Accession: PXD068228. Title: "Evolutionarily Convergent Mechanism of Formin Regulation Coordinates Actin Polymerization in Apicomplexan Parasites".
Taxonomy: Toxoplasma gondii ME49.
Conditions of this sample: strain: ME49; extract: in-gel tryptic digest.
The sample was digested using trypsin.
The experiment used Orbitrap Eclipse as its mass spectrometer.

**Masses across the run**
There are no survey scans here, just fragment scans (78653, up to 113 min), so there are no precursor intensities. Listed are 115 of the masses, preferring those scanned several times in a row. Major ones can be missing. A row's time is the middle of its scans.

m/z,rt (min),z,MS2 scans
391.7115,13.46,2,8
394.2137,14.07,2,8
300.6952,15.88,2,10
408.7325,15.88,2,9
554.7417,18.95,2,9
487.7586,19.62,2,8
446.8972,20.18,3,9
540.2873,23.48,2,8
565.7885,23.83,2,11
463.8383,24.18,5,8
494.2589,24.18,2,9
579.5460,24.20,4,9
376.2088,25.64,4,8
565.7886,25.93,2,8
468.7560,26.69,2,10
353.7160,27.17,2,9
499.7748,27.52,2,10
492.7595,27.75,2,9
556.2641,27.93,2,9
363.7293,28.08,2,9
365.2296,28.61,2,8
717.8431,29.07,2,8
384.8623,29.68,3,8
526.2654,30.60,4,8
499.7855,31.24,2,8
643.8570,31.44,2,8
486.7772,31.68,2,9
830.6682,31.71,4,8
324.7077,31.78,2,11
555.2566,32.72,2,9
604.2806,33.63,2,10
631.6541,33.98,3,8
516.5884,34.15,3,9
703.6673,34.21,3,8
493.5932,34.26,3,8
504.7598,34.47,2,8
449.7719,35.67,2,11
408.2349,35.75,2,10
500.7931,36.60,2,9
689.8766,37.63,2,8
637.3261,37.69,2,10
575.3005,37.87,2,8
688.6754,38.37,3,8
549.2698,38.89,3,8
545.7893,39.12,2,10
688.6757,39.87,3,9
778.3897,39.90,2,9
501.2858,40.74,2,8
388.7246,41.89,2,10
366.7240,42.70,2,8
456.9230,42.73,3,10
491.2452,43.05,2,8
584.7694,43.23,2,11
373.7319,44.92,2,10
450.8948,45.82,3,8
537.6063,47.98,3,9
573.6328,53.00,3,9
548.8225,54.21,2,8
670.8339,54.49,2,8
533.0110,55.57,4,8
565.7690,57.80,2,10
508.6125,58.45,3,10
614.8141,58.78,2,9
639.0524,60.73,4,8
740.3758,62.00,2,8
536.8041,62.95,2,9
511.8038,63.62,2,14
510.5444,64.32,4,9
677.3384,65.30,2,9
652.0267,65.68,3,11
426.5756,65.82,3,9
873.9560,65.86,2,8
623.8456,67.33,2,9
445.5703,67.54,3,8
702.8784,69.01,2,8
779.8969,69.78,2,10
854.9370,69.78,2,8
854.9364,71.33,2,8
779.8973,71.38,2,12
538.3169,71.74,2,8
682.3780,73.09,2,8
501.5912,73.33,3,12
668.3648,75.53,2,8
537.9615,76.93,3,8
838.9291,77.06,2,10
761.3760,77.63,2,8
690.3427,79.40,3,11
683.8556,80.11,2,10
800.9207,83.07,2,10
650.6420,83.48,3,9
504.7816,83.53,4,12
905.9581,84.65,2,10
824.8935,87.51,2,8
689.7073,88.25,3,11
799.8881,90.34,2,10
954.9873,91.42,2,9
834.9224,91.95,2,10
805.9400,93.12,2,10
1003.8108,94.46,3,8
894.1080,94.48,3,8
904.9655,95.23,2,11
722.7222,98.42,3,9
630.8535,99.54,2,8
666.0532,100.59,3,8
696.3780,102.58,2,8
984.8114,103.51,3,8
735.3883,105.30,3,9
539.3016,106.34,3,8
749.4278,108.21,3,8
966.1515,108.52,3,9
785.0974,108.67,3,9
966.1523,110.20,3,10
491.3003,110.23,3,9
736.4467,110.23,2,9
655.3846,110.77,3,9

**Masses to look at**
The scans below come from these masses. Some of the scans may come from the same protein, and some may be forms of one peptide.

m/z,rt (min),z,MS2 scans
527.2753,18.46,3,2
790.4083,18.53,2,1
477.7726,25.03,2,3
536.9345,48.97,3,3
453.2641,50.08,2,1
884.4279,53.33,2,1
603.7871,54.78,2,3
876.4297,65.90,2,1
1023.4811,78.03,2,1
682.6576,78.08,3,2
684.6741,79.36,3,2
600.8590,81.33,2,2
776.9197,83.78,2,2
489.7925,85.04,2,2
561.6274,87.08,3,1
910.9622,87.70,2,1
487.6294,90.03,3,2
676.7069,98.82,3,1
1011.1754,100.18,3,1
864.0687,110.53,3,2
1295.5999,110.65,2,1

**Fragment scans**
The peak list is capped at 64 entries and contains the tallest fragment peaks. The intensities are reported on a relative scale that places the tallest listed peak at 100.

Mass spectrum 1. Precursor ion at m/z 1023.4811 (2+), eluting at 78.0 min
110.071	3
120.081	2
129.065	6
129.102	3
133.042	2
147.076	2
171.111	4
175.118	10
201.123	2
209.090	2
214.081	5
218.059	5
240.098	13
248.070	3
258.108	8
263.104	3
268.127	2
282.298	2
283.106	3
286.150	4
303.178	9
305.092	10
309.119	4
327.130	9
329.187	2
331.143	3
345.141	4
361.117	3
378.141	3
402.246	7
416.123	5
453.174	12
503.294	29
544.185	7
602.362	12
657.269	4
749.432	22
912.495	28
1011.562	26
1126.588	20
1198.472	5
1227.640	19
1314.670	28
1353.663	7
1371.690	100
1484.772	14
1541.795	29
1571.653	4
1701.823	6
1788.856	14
Ions assigned: 120.081 imm F, 133.042 imm C(cam), 171.111 int GL, 175.118 y1+, 201.123 int VT, 218.059 int C(cam)G, 240.098 b2-H2O+, 248.070 int SC(cam), 258.108 b2+, 286.150 y2-NH3+, 303.178 y2+, 305.092 int SC(cam)G, 327.130 b3-H2O+, 331.143 int C(cam)GL, 345.141 b3+, 402.246 y3+, 503.294 y4+, 544.185 b5-H2O+, 602.362 y5+, 657.269 b6-H2O+, 749.432 y6+, 912.495 y7+, 1011.562 y8+, 1126.588 y9+, 1227.640 y10+, 1314.670 y11+, 1371.690 y12+, 1484.772 y13+, 1541.795 y14+, 1701.823 y15+, 1788.856 y16+
Peptide matches:
- EQSC(cam)GLGSTDVYFVTVQR | 99%
From: Uncharacterized protein (TGME49_219710, S8FZD4)

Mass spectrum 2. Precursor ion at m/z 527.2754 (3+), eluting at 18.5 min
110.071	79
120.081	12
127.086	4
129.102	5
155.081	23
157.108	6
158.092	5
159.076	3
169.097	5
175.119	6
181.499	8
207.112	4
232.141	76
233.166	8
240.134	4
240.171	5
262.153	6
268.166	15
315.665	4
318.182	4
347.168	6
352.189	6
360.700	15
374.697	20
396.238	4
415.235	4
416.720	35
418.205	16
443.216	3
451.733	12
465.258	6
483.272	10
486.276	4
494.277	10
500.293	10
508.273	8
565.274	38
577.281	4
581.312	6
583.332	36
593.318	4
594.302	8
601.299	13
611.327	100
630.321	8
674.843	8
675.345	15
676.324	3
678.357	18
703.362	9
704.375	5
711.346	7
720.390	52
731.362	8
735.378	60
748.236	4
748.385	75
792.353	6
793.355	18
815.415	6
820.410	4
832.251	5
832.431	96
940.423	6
Ions assigned: 110.071 imm H, 120.081 imm F, 127.086 int PG-CO, 155.081 int PG, 157.108 y1-H2O+, 158.092 y1-NH3+, 159.076 int AS, 169.097 int PA, 175.119 y1+, 232.141 y2+, 240.134 int PAA, 268.166 int PGL, 318.182 int GLF, 347.168 y3+, 374.697 b7++, 396.238 b4+, 415.235 int PGLF, 416.720 y8++, 418.205 y4+, 443.216 b9-NH3++, 451.733 b9++, 465.258 b5-H2O+, 483.272 b5+, 508.273 b10++, 565.274 y5+, 583.332 a6+, 593.318 b6-H2O+, 594.302 b6-NH3+, 601.299 int PGLFAD, 611.327 b6+, 674.843 b13++, 678.357 y6+, 720.390 a7+, 731.362 b7-NH3+, 735.378 y7+, 748.385 b7+, 832.431 y8+
Peptide matches:
- RPAASQHPGLFADGR | 99%
From: Uncharacterized protein (TGME49_219710, S8FZD4)

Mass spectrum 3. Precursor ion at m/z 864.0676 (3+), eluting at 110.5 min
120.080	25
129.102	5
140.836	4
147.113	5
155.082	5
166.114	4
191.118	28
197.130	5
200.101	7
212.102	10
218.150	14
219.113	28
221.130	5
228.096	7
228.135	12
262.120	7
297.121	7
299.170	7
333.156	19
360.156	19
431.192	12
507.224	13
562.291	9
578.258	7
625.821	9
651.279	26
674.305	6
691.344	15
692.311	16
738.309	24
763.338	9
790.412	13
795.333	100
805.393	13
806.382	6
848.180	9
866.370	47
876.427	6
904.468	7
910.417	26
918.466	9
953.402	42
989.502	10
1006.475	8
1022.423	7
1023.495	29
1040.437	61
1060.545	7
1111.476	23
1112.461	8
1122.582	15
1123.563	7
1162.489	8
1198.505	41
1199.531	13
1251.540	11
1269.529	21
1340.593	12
Ions assigned: 120.080 imm F, 129.102 y1-H2O+, 147.113 y1+, 191.118 a2+, 212.102 int NP, 218.150 y2+, 219.113 b2+, 228.135 int VQ, 262.120 int FN, 299.170 int VQA, 333.156 b3+, 360.156 int PFD, 431.192 int PFDA, 507.224 y4+, 651.279 y6+, 691.344 int PFDAFL, 692.311 b6+, 738.309 y7+, 763.338 b7+, 795.333 y8+, 866.370 y9+, 910.417 b8+, 953.402 y10+, 1006.475 b9-NH3+, 1022.423 y11-H2O+, 1023.495 b9+, 1040.437 y11+, 1111.476 y12+, 1198.505 y13+, 1251.540 y14-H2O+, 1269.529 y14+, 1340.593 y15+
Peptide matches:
- AFNPFDAFLVQAASASSAGSGSC(cam)EAK | 99%
From: Uncharacterized protein (TGME49_219710, S8FZD4)

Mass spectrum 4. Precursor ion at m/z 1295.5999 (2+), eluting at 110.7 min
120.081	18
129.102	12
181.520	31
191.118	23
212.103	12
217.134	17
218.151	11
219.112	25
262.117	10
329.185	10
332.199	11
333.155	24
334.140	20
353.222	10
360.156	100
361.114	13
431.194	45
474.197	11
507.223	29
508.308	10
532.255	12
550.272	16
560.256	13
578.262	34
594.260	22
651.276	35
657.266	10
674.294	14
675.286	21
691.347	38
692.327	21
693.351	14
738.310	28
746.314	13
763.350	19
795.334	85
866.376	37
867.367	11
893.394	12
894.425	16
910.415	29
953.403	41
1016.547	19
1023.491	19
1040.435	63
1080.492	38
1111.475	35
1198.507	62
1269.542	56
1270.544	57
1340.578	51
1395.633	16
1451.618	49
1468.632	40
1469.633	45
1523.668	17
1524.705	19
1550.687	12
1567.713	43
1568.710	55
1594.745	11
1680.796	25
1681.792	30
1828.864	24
Same neutral mass as scan 3, in a different charge state and at about the same time. Recurring here: that scan's y8+, y9+, y10+, y11+, y12+, y13+, y14+ and y15+.
Ions assigned: 120.081 imm F, 129.102 y1-H2O+, 191.118 a2+, 212.103 int NP, 218.151 y2+, 219.112 b2+, 262.117 int FN, 329.185 y3-H2O+, 332.199 int AFL, 333.155 b3+, 334.140 int FDA, 360.156 int PFD, 431.194 int PFDA, 474.197 int NPFD, 507.223 y4+, 560.256 b5-NH3+, 578.262 int PFDAF, 594.260 y5+, 651.276 y6+, 674.294 b6-H2O+, 675.286 b6-NH3+, 691.347 int PFDAFL, 738.310 y7+, 746.314 b7-NH3+, 763.350 b7+, 795.334 y8+, 866.376 y9+, 893.394 b8-NH3+, 910.415 b8+, 953.403 y10+, 1023.491 b9+, 1040.435 y11+, 1111.475 y12+, 1198.507 y13+, 1269.542 y14+, 1270.544 y14+ 13C, 1340.578 y15+, 1451.618 y16-NH3+, 1468.632 y16+, 1469.633 y16+ 13C, 1550.687 y17-NH3+, 1567.713 y17+, 1568.710 y17+ 13C, 1680.796 y18+, 1681.792 y18+ 13C
Peptide matches:
- AFNPFDAFLVQAASASSAGSGSC(cam)EAK | 99%
From: Uncharacterized protein (TGME49_219710, S8FZD4)

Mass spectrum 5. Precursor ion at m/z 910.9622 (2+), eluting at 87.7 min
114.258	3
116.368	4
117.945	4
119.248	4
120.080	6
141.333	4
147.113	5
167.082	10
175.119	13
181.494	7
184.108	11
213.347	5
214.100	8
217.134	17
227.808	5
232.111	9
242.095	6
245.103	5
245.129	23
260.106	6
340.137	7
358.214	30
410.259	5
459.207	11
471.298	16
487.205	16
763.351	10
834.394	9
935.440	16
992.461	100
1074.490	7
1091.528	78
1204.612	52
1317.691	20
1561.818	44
Ions assigned: 120.080 imm F, 175.119 y1+, 217.134 int PF-CO, 232.111 a2+, 242.095 b2-H2O+, 245.129 int PF, 260.106 b2+, 340.137 b3-NH3+, 358.214 int PFL, 471.298 int PFLL, 487.205 b4-NH3+, 763.351 y6+, 834.394 y7+, 935.440 y8+, 992.461 y9+, 1074.490 y10-NH3+, 1091.528 y10+, 1204.612 y11+, 1317.691 y12+, 1561.818 y14+
Peptide matches:
- QMPFLLVGTANNSC(cam)LR | 99%
From: Uncharacterized protein (TGME49_219710, S8FZD4)

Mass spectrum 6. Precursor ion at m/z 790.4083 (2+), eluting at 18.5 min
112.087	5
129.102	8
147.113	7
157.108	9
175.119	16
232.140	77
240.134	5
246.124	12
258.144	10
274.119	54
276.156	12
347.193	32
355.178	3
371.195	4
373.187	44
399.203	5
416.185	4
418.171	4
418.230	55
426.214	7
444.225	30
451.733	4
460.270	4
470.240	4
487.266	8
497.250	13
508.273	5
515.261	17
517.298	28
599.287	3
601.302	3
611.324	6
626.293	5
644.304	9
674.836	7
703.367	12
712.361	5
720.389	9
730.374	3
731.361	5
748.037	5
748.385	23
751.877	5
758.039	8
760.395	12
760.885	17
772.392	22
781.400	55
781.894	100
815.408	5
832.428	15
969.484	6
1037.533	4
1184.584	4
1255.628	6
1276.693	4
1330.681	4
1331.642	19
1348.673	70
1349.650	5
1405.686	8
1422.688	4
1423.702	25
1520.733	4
The same neutral mass as scan 2, in a different charge state and at about the same time. Shared peaks include that scan's b6+, b7+, b9++, b10++, b13++, y1+, y2+ and y8+.
Ions assigned: 112.087 imm R-NH3, 157.108 y1-H2O+, 175.119 y1+, 232.140 y2+, 240.134 int PAA, 451.733 b9++, 508.273 b10++, 611.324 b6+, 674.836 b13++, 712.361 y14++, 720.389 a7+, 730.374 b7-H2O+, 731.361 b7-NH3+, 748.385 b7+, 781.400 p-H2O++, 781.894 p-NH3++, 815.408 y8-NH3+, 832.428 y8+, 969.484 y9+, 1184.584 y11+, 1255.628 y12+, 1330.681 b13-H2O+, 1331.642 b13-NH3+, 1348.673 b13+, 1405.686 b14+, 1423.702 y14+
Peptide matches:
- RPAASQHPGLFADGR | 99%
From: Uncharacterized protein (TGME49_219710, S8FZD4)

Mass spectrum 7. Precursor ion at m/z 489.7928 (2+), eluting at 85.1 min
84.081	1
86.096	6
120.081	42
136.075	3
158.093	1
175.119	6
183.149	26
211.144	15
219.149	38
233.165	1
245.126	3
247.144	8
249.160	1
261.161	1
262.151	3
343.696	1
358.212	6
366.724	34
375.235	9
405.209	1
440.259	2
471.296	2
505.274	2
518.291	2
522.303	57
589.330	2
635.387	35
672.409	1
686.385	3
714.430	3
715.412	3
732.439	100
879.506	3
Ions assigned: 86.096 imm L/I, 120.081 imm F, 158.093 y1-NH3+, 175.119 y1+, 183.149 int PL-CO, 211.144 int PL, 219.149 a2+, 233.165 int LF-CO, 245.126 y2-NH3+, 247.144 b2+, 261.161 int LF, 262.151 y2+, 358.212 y3-NH3+, 366.724 y6++, 375.235 y3+, 440.259 y7++, 471.296 int PLFL, 505.274 y4-NH3+, 522.303 y4+, 635.387 y5+, 714.430 y6-H2O+, 715.412 y6-NH3+, 732.439 y6+, 879.506 y7+
Peptide matches:
- VFPLFLSR | 99%
From: Uncharacterized protein (TGME49_219710, S8FZD4)

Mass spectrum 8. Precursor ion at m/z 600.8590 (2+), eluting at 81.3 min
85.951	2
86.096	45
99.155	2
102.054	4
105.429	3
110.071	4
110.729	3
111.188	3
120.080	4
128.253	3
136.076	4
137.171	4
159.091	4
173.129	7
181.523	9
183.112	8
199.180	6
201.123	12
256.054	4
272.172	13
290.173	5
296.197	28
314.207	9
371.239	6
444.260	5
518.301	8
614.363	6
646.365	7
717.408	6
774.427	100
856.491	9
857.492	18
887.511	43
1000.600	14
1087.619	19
Ions assigned: 86.096 imm L/I, 120.080 imm F, 173.129 a2+, 183.112 b2-H2O+, 201.123 b2+, 272.172 y2+, 296.197 b3-H2O+, 314.207 b3+, 371.239 y3+, 444.260 y8++, 518.301 y4+, 646.365 y5+, 717.408 y6+, 774.427 y7+, 887.511 y8+, 1000.600 y9+, 1087.619 y10+
Peptide matches:
- ISLIGAQFVPR | 99%
From: Uncharacterized protein (TGME49_219710, S8FZD4)

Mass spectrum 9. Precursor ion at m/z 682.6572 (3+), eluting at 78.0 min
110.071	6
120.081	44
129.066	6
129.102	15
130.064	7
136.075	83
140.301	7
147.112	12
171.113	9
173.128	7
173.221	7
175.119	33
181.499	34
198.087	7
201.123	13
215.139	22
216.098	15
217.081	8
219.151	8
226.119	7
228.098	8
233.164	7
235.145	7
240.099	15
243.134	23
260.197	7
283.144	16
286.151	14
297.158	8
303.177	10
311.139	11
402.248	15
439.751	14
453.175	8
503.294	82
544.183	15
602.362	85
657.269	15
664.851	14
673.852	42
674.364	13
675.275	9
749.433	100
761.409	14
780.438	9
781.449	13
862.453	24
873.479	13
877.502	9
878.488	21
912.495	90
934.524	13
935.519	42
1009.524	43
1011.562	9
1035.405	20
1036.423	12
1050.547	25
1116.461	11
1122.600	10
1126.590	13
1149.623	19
Same neutral mass as scan 1, in a different charge state and at about the same time. The peaks in common include that scan's y2+, y3+, y4+, y5+, y6+, y7+, y8+ and y9+.
Ions assigned: 120.081 imm F, 136.075 imm Y, 171.113 int GL, 173.128 int VT-CO, 175.119 y1+, 198.087 int QS-H2O, 201.123 int VT, 216.098 int QS, 217.081 int TD, 240.099 b2-H2O+, 283.144 int YF-CO, 286.151 y2-NH3+, 303.177 y2+, 311.139 int YF, 402.248 y3+, 503.294 y4+, 544.183 b5-H2O+, 602.362 y5+, 657.269 b6-H2O+, 675.275 b6+, 749.433 y6+, 912.495 y7+, 1011.562 y8+, 1035.405 b10+, 1116.461 b11-H2O+, 1126.590 y9+
Peptide matches:
- EQSC(cam)GLGSTDVYFVTVQR | 99%
From: Uncharacterized protein (TGME49_219710, S8FZD4)

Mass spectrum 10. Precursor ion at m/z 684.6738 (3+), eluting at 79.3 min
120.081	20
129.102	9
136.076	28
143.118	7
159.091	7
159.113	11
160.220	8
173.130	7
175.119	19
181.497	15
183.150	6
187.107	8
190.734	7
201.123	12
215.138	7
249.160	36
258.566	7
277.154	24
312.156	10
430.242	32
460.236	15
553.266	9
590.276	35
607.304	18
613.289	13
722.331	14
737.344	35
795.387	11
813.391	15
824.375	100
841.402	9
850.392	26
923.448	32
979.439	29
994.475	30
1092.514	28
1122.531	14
Ions assigned: 120.081 imm F, 159.113 int SV-CO, 173.130 a2+, 175.119 y1+, 187.107 int SV, 201.123 b2+, 215.138 int TL, 312.156 b3-H2O+, 430.242 y4+, 553.266 y10-NH3++, 590.276 y5+, 613.289 b6-H2O+, 737.344 y6+, 813.391 b8-H2O+, 824.375 y7+, 923.448 y8+, 994.475 y9+, 1122.531 y10+
Peptide matches:
- LSEAETLSVQAVSFC(cam)PASR | 99%
From: Uncharacterized protein (TGME49_219710, S8FZD4)

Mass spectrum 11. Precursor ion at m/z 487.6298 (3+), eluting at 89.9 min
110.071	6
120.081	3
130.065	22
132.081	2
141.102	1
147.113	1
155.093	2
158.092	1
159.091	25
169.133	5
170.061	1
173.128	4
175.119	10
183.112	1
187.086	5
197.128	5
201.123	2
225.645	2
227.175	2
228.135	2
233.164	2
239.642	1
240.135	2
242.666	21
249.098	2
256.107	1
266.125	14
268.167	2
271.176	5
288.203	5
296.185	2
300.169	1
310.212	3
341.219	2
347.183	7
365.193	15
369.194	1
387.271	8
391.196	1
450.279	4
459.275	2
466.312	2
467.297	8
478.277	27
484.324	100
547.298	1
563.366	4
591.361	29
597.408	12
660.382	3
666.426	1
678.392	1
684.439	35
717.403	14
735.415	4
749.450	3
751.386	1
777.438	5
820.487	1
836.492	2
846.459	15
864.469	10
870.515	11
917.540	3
Ions assigned: 110.071 imm H, 158.092 y1-NH3+, 159.091 imm W, 169.133 int PV-CO, 173.128 int SL-CO, 175.119 y1+, 183.112 int SL-H2O, 197.128 int PV, 201.123 int SL, 227.175 int IL, 228.135 int QV, 239.642 b4++, 242.666 y4++, 249.098 b2-NH3+, 266.125 b2+, 271.176 y2-NH3+, 288.203 y2+, 296.185 b5++, 300.169 int LW, 310.212 int LPV, 341.219 int QVI, 347.183 b3-H2O+, 365.193 b3+, 387.271 y3+, 450.279 a4+, 466.312 y4-H2O+, 467.297 y4-NH3+, 478.277 b4+, 484.324 y4+, 563.366 a5+, 591.361 b5+, 597.408 y5+, 666.426 y6-H2O+, 684.439 y6+, 749.450 a6+, 777.438 b6+, 846.459 b7-H2O+, 864.469 b7+, 870.515 y7+
Peptide matches:
- HQVILWSLPVLR | 99%
From: Uncharacterized protein (TGME49_219710, S8FZD4)

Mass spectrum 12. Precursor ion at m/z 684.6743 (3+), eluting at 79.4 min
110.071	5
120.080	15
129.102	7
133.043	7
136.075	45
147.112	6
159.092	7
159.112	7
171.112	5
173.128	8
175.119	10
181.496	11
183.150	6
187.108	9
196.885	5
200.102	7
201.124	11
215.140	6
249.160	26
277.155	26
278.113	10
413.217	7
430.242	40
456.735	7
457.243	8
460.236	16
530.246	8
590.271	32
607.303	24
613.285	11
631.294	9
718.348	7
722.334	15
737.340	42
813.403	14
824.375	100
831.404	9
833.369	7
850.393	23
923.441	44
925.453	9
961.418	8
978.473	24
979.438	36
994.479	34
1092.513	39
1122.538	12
Same precursor as scan 10 and at about the same time. The peaks in common include that scan's y1+, y4+, y5+, y6+, y7+, y8+, y9+ and y10+.
Ions assigned: 120.080 imm F, 133.043 imm C(cam), 159.112 int SV-CO, 171.112 int AV, 173.128 a2+, 175.119 y1+, 187.108 int SV, 200.102 int QA, 201.124 b2+, 215.140 int TL, 413.217 y4-NH3+, 430.242 y4+, 530.246 b5+, 590.271 y5+, 613.285 b6-H2O+, 631.294 b6+, 737.340 y6+, 813.403 b8-H2O+, 824.375 y7+, 831.404 b8+, 923.441 y8+, 994.479 y9+, 1122.538 y10+
Peptide matches:
- LSEAETLSVQAVSFC(cam)PASR | 99%
From: Uncharacterized protein (TGME49_219710, S8FZD4)

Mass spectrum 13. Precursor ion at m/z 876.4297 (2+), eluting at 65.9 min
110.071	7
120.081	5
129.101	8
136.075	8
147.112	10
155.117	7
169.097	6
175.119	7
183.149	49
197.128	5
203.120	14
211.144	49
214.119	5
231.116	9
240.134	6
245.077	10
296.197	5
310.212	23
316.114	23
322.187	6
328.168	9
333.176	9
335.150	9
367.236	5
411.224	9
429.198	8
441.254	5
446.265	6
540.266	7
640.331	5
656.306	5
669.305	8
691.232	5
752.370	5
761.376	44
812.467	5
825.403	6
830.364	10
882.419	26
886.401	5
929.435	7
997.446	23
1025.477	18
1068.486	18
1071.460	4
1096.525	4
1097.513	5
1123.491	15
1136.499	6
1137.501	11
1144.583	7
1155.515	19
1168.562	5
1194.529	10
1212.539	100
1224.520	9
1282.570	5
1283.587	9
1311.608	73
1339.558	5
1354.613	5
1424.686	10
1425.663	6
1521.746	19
Ions assigned: 129.101 y1-H2O+, 136.075 imm Y, 147.112 y1+, 183.149 int PI-CO, 203.120 a2+, 211.144 int PI, 214.119 int GGV, 231.116 b2+, 310.212 int PIV, 328.168 b3+, 367.236 int PIVG, 411.224 y3+, 441.254 b4+, 540.266 y4+, 656.306 y13++, 669.305 y5+, 752.370 y15-H2O++, 761.376 y15++, 825.403 y7+, 882.419 y8+, 997.446 y9+, 1068.486 y10+, 1137.501 y11-H2O+, 1155.515 y11+, 1194.529 y12-H2O+, 1212.539 y12+, 1311.608 y13+, 1424.686 y14+, 1521.746 y15+
Peptide matches:
- VMPIVGSADGGVEETYK | 99%
From: Uncharacterized protein (TGME49_219710, S8FZD4)

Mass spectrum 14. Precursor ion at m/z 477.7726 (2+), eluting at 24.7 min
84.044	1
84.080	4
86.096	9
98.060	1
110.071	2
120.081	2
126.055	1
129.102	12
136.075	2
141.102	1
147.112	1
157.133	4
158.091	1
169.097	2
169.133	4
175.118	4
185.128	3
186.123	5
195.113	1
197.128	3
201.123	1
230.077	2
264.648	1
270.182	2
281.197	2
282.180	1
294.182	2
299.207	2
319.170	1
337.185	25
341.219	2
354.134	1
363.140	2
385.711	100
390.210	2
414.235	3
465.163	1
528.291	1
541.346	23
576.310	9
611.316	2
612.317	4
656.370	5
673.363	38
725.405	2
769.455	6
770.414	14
Ions assigned: 86.096 imm L/I, 141.102 int AP-CO, 157.133 a2+, 158.091 y1-NH3+, 169.097 int AP, 169.133 int PV-CO, 175.118 y1+, 185.128 b2+, 195.113 int PP, 197.128 int PV, 282.180 b3+, 294.182 int PPV, 319.170 y3+, 337.185 y7++, 385.711 y8++, 390.210 y4+, 576.310 y6+, 673.363 y7+, 770.414 y8+
Peptide matches:
- LAPPVSAGSR | 99%
From: Uncharacterized protein (TGME49_219710, S8FZD4)
Probably mixed in: GKLDPVIGR (2+, m/z 477.79): 186.123 b2+, 299.207 b3+, 414.235 b4+, 541.346 y5+, 656.370 y6+, 769.455 y7+

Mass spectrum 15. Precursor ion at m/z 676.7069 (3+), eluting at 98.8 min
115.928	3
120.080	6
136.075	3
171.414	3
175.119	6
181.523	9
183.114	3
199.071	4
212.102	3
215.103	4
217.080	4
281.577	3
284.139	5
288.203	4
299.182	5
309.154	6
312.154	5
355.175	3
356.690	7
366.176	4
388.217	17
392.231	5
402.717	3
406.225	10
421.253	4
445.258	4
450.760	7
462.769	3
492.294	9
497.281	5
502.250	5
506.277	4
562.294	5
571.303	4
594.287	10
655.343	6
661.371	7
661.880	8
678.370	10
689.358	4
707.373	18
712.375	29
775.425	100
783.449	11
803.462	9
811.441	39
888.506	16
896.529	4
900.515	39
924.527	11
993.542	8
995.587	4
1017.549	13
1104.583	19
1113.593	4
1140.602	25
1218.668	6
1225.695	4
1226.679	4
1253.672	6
Ions assigned: 120.080 imm F, 175.119 y1+, 199.071 int SE-H2O, 217.080 int SE, 284.139 int PW, 299.182 b3+, 355.175 int PWA, 356.690 b8++, 388.217 y6++, 406.225 b9++, 421.253 y3+, 462.769 b10++, 492.294 y4+, 497.281 b11-H2O++, 506.277 b11++, 562.294 b12-NH3++, 655.343 b7+, 678.370 y5+, 712.375 b8+, 775.425 y6+, 783.449 a9+, 811.441 b9+, 888.506 y7+, 896.529 a10+, 924.527 b10+, 993.542 b11-H2O+, 1017.549 y8+, 1104.583 y9+, 1140.602 b12+, 1225.695 a13+, 1253.672 b13+
Peptide matches:
- AARPSTAGVLSELPWAFVR | 99%
From: Uncharacterized protein (TGME49_219710, S8FZD4)

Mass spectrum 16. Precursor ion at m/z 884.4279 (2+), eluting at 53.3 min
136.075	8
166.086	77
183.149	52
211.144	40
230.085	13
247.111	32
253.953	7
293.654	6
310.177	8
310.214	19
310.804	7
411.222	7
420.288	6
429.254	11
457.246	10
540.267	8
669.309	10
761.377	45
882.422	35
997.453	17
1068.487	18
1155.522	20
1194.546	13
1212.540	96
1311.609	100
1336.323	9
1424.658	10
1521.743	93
Against scan 13, this peptide measures about 16.00 Da heavier. The peaks in common include that scan's y8+, y9+, y10+, y11+, y12+, y13+, y15+ and y15++. Shifted by that mass: that scan's b2+ to 247.111, b4+ to 457.246.
Ions assigned: 136.075 imm Y, 183.149 int PI-CO, 211.144 int PI, 247.111 b2+, 310.177 y2+, 310.214 int PIV, 411.222 y3+, 429.254 a4+, 457.246 b4+, 540.267 y4+, 669.309 y5+, 761.377 y15++, 882.422 y8+, 997.453 y9+, 1068.487 y10+, 1155.522 y11+, 1212.540 y12+, 1311.609 y13+, 1521.743 y15+
Peptide matches:
- VM(ox)PIVGSADGGVEETYK | 99%
From: Uncharacterized protein (TGME49_219710, S8FZD4)

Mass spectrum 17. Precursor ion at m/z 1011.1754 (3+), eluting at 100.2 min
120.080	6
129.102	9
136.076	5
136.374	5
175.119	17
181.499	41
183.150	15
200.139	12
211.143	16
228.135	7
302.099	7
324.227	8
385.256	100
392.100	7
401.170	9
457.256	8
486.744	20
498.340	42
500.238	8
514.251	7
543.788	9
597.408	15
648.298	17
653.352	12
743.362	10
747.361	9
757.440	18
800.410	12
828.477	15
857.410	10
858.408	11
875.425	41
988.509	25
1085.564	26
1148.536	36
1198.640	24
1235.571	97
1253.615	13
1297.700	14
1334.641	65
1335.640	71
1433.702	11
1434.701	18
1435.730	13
Ions assigned: 120.080 imm F, 175.119 y1+, 183.150 int PL-CO, 200.139 a2+, 211.143 int PL, 228.135 b2+, 302.099 int DDA, 324.227 int PLL, 385.256 y3+, 401.170 int VDDA, 486.744 b8++, 498.340 y4+, 597.408 y5+, 653.352 int PLLVDD, 747.361 b6+, 757.440 y6+, 828.477 y7+, 857.410 b7-H2O+, 858.408 b7-NH3+, 875.425 b7+, 988.509 y8+, 1085.564 b9+, 1148.536 y9+, 1198.640 b10+, 1235.571 y10+, 1334.641 y11+, 1335.640 y11+ 13C, 1433.702 y12+, 1434.701 y12+ 13C
Peptide matches:
- NIKFDEQPLLVDDAVVSC(cam)C(cam)AC(cam)VLPLR | 99%
From: Uncharacterized protein (TGME49_219710, S8FZD4)

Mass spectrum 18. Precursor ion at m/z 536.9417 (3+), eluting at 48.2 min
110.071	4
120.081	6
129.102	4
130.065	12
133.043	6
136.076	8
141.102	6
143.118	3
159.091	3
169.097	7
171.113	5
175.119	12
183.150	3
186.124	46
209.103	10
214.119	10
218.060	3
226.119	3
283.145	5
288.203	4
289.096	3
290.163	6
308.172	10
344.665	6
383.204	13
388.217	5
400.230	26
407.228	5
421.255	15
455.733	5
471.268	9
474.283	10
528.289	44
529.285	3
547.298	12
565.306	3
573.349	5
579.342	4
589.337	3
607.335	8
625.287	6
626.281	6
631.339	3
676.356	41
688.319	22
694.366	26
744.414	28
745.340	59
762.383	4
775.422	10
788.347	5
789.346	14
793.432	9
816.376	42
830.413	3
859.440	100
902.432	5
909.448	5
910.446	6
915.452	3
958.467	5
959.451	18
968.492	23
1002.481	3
Ions assigned: 110.071 imm H, 133.043 imm C(cam), 141.102 int AP-CO, 143.118 int AV-CO, 159.091 imm W, 169.097 int AP, 171.113 int AV, 175.119 y1+, 209.103 b2+, 218.060 int GC(cam), 226.119 int PQ, 289.096 int AGC(cam), 290.163 b3-H2O+, 308.172 b3+, 344.665 y6++, 383.204 y3-NH3+, 388.217 b7-H2O++, 400.230 y3+, 421.255 b4+, 471.268 y4+, 528.289 y5+, 579.342 a5+, 607.335 b5+, 676.356 b6-H2O+, 688.319 y6+, 694.366 b6+, 745.340 y7+, 775.422 b7-H2O+, 793.432 b7+, 816.376 y8+, 915.452 y9+, 1002.481 y10+
Peptide matches:
- HAVLWSVAGC(cam)GAPQR | 99%
From: Uncharacterized protein (TGME49_219710, S8FZD4)
Probably mixed in: NVDGNVWIR (2+, m/z 536.78): 214.119 b2+, 288.203 y2+, 474.283 y3+, 573.349 y4+, 744.414 y6+, 859.440 y7+

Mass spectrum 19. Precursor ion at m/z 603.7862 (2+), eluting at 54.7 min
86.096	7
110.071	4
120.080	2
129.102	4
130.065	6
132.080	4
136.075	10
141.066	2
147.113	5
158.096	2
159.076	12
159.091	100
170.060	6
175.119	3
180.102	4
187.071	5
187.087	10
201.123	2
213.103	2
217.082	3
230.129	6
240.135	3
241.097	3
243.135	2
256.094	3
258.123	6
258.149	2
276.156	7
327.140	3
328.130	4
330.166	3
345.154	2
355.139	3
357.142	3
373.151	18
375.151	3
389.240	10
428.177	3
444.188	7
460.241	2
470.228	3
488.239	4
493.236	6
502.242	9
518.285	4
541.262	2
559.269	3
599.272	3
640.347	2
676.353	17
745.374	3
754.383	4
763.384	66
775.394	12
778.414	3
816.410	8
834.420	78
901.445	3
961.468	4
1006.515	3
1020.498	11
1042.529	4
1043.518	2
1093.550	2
Ions assigned: 86.096 imm L/I, 129.102 y1-H2O+, 147.113 y1+, 159.076 a2+, 159.091 imm W, 187.071 b2+, 217.082 int SE, 230.129 int AW-CO, 243.135 int EL, 258.123 int AW, 276.156 y2+, 330.166 y6-NH3++, 345.154 a3+, 355.139 b3-H2O+, 373.151 b3+, 375.151 int SASE, 389.240 y3+, 444.188 b4+, 502.242 y9-NH3++, 518.285 y4+, 676.353 y6+, 745.374 y7-H2O+, 763.384 y7+, 816.410 y8-H2O+, 834.420 y8+, 1020.498 y9+
Peptide matches:
- DAWASASELEK | 99%
From: Uncharacterized protein (TGME49_219710, S8FZD4)

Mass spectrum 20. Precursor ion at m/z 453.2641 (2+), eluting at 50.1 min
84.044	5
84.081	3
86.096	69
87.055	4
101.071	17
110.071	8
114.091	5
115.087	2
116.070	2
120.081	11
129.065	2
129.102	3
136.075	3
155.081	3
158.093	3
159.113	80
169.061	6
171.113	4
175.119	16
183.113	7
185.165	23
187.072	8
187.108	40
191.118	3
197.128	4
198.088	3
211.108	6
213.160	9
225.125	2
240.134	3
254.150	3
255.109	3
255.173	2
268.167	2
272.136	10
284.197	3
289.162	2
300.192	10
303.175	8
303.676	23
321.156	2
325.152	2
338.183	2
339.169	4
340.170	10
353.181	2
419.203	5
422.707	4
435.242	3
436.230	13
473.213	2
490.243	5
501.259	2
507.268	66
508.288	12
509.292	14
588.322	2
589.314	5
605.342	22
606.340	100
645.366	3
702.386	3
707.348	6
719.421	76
Ions assigned: 86.096 imm L/I, 87.055 imm N, 120.081 imm F, 158.093 y1-NH3+, 159.113 a2+, 171.113 int VA, 175.119 y1+, 185.165 int VL-CO, 187.108 b2+, 213.160 int VL, 272.136 y2-NH3+, 284.197 int LVA, 289.162 y2+, 300.192 b3+, 419.203 y3-NH3+, 436.230 y3+, 490.243 y4-NH3+, 507.268 y4+, 589.314 y5-NH3+, 606.340 y5+, 719.421 y6+
Peptide matches:
- SVLVAFNR | 99%
From: Uncharacterized protein (TGME49_219710, S8FZD4)

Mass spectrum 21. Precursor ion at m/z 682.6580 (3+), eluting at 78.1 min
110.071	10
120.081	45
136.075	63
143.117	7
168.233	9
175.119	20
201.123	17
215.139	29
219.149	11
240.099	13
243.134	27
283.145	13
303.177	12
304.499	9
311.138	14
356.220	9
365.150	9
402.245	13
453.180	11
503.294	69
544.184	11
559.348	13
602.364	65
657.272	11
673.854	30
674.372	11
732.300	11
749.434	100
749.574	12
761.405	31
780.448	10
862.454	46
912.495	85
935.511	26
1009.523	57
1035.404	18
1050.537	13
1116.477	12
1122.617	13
Same precursor as scan 9 and at about the same time. Shared peaks include that scan's b10+, y1+, y2+, y3+, y4+, y5+, y6+ and y7+.
Ions assigned: 120.081 imm F, 136.075 imm Y, 175.119 y1+, 201.123 int VT, 240.099 b2-H2O+, 283.145 int YF-CO, 303.177 y2+, 311.138 int YF, 402.245 y3+, 503.294 y4+, 544.184 b5-H2O+, 602.364 y5+, 657.272 b6-H2O+, 732.300 b7+, 749.434 y6+, 912.495 y7+, 1035.404 b10+
Peptide matches:
- EQSC(cam)GLGSTDVYFVTVQR | 99%
From: Uncharacterized protein (TGME49_219710, S8FZD4)

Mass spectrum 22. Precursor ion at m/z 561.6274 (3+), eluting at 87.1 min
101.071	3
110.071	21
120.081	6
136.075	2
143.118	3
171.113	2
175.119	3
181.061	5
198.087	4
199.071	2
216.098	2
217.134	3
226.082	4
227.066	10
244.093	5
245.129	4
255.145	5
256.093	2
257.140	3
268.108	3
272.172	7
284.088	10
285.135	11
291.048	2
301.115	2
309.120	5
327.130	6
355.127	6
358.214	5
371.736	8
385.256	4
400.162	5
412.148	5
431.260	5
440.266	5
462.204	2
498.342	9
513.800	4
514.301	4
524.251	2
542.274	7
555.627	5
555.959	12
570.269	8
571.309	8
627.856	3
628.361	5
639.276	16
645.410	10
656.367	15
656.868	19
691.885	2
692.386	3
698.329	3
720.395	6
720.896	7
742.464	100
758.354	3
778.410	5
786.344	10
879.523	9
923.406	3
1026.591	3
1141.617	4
Ions assigned: 101.071 a1+, 110.071 imm H, 120.081 imm F, 143.118 int GL-CO, 171.113 int GL, 175.119 y1+, 216.098 a2+, 217.134 int PF-CO, 226.082 b2-H2O+, 227.066 b2-NH3+, 244.093 b2+, 245.129 int PF, 255.145 y2-NH3+, 257.140 int FH-CO, 272.172 y2+, 284.088 b3-NH3+, 285.135 int FH, 301.115 b3+, 355.127 b4-NH3+, 358.214 int PFL, 371.736 y6++, 385.256 y3+, 400.162 int DFH, 412.148 b5-NH3+, 440.266 y7++, 462.204 b9-H2O++, 498.342 y4+, 513.800 y8++, 514.301 y8++ 13C, 524.251 b6-H2O+, 555.627 p-H2O+++, 571.309 y9++, 627.856 y10++, 628.361 y10++ 13C, 639.276 b7-H2O+, 645.410 y5+, 656.367 y11++, 656.868 y11++ 13C, 691.885 y12++, 692.386 y12++ 13C, 720.395 y13++, 720.896 y13++ 13C, 742.464 y6+, 786.344 b8-H2O+, 879.523 y7+, 923.406 b9-H2O+, 1026.591 y8+, 1141.617 y9+
Peptide matches:
- QDGAGLDFHPFLLPR | 99%
From: Uncharacterized protein (TGME49_219710, S8FZD4)

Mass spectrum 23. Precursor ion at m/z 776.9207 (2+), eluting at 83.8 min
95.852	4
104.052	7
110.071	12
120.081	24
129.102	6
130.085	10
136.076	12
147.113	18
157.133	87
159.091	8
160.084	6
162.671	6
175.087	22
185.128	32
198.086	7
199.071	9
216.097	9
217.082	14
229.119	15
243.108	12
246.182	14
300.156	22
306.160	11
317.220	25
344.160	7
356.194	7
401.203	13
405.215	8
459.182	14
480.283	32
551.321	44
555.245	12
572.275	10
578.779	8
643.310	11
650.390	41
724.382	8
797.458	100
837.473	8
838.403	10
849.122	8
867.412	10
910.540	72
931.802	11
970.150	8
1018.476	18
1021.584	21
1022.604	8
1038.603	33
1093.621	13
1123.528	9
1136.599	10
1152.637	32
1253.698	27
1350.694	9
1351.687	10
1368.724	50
Ions assigned: 120.081 imm F, 129.102 y1-H2O+, 130.085 y1-NH3+, 136.076 imm Y, 147.113 y1+, 157.133 a2+, 185.128 b2+, 198.086 int TN-H2O, 199.071 int DT-H2O, 216.097 int TN, 217.082 int DT, 229.119 int ID, 243.108 int NQ, 246.182 y2+, 300.156 b3+, 317.220 y3+, 344.160 int TNQ, 356.194 int NQL, 401.203 b4+, 405.215 int VAYA, 459.182 int DTNQ, 480.283 y4+, 551.321 y5+, 643.310 b6+, 650.390 y6+, 797.458 y7+, 910.540 y8+, 1021.584 y9-NH3+, 1038.603 y9+, 1152.637 y10+, 1253.698 y11+, 1350.694 y12-H2O+, 1351.687 y12-NH3+, 1368.724 y12+
Peptide matches:
- AIDTNQLFVAYAVK | 99%
From: Uncharacterized protein (TGME49_219710, S8FZD4)

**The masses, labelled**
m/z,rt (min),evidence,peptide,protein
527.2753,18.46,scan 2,RPAASQHPGLFADGR,Uncharacterized protein (S8FZD4)
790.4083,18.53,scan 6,RPAASQHPGLFADGR,Uncharacterized protein (S8FZD4)
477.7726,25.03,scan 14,LAPPVSAGSR,Uncharacterized protein (S8FZD4)
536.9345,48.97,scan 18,HAVLWSVAGC(cam)GAPQR,Uncharacterized protein (S8FZD4)
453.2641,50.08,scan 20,SVLVAFNR,Uncharacterized protein (S8FZD4)
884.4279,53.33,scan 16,VM(ox)PIVGSADGGVEETYK,Uncharacterized protein (S8FZD4)
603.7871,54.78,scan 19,DAWASASELEK,Uncharacterized protein (S8FZD4)
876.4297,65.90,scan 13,VMPIVGSADGGVEETYK,Uncharacterized protein (S8FZD4)
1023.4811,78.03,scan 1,EQSC(cam)GLGSTDVYFVTVQR,Uncharacterized protein (S8FZD4)
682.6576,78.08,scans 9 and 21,EQSC(cam)GLGSTDVYFVTVQR,Uncharacterized protein (S8FZD4)
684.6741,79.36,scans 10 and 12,LSEAETLSVQAVSFC(cam)PASR,Uncharacterized protein (S8FZD4)
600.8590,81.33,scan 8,ISLIGAQFVPR,Uncharacterized protein (S8FZD4)
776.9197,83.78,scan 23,AIDTNQLFVAYAVK,Uncharacterized protein (S8FZD4)
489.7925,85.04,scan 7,VFPLFLSR,Uncharacterized protein (S8FZD4)
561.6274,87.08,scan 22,QDGAGLDFHPFLLPR,Uncharacterized protein (S8FZD4)
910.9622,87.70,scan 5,QMPFLLVGTANNSC(cam)LR,Uncharacterized protein (S8FZD4)
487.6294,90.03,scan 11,HQVILWSLPVLR,Uncharacterized protein (S8FZD4)
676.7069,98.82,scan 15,AARPSTAGVLSELPWAFVR,Uncharacterized protein (S8FZD4)
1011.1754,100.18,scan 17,NIKFDEQPLLVDDAVVSC(cam)C(cam)AC(cam)VLPLR,Uncharacterized protein (S8FZD4)
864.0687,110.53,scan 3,AFNPFDAFLVQAASASSAGSGSC(cam)EAK,Uncharacterized protein (S8FZD4)
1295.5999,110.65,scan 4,AFNPFDAFLVQAASASSAGSGSC(cam)EAK,Uncharacterized protein (S8FZD4)

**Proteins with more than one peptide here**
- Scans 1, 2, 3, 4, 5, 6, 7, 8, 9, 10, 11, 12, 13, 14, 15, 16, 17, 18, 19, 20, 21, 22 and 23: 17 peptides of Uncharacterized protein (TGME49_219710, S8FZD4). These scans cover residues 32-46, 204-217, 222-238, 286-295, 361-390, 397-433, 481-522, 540-550, 598-623, 695-718, 767-785 and 791-805 of its 1893 residues.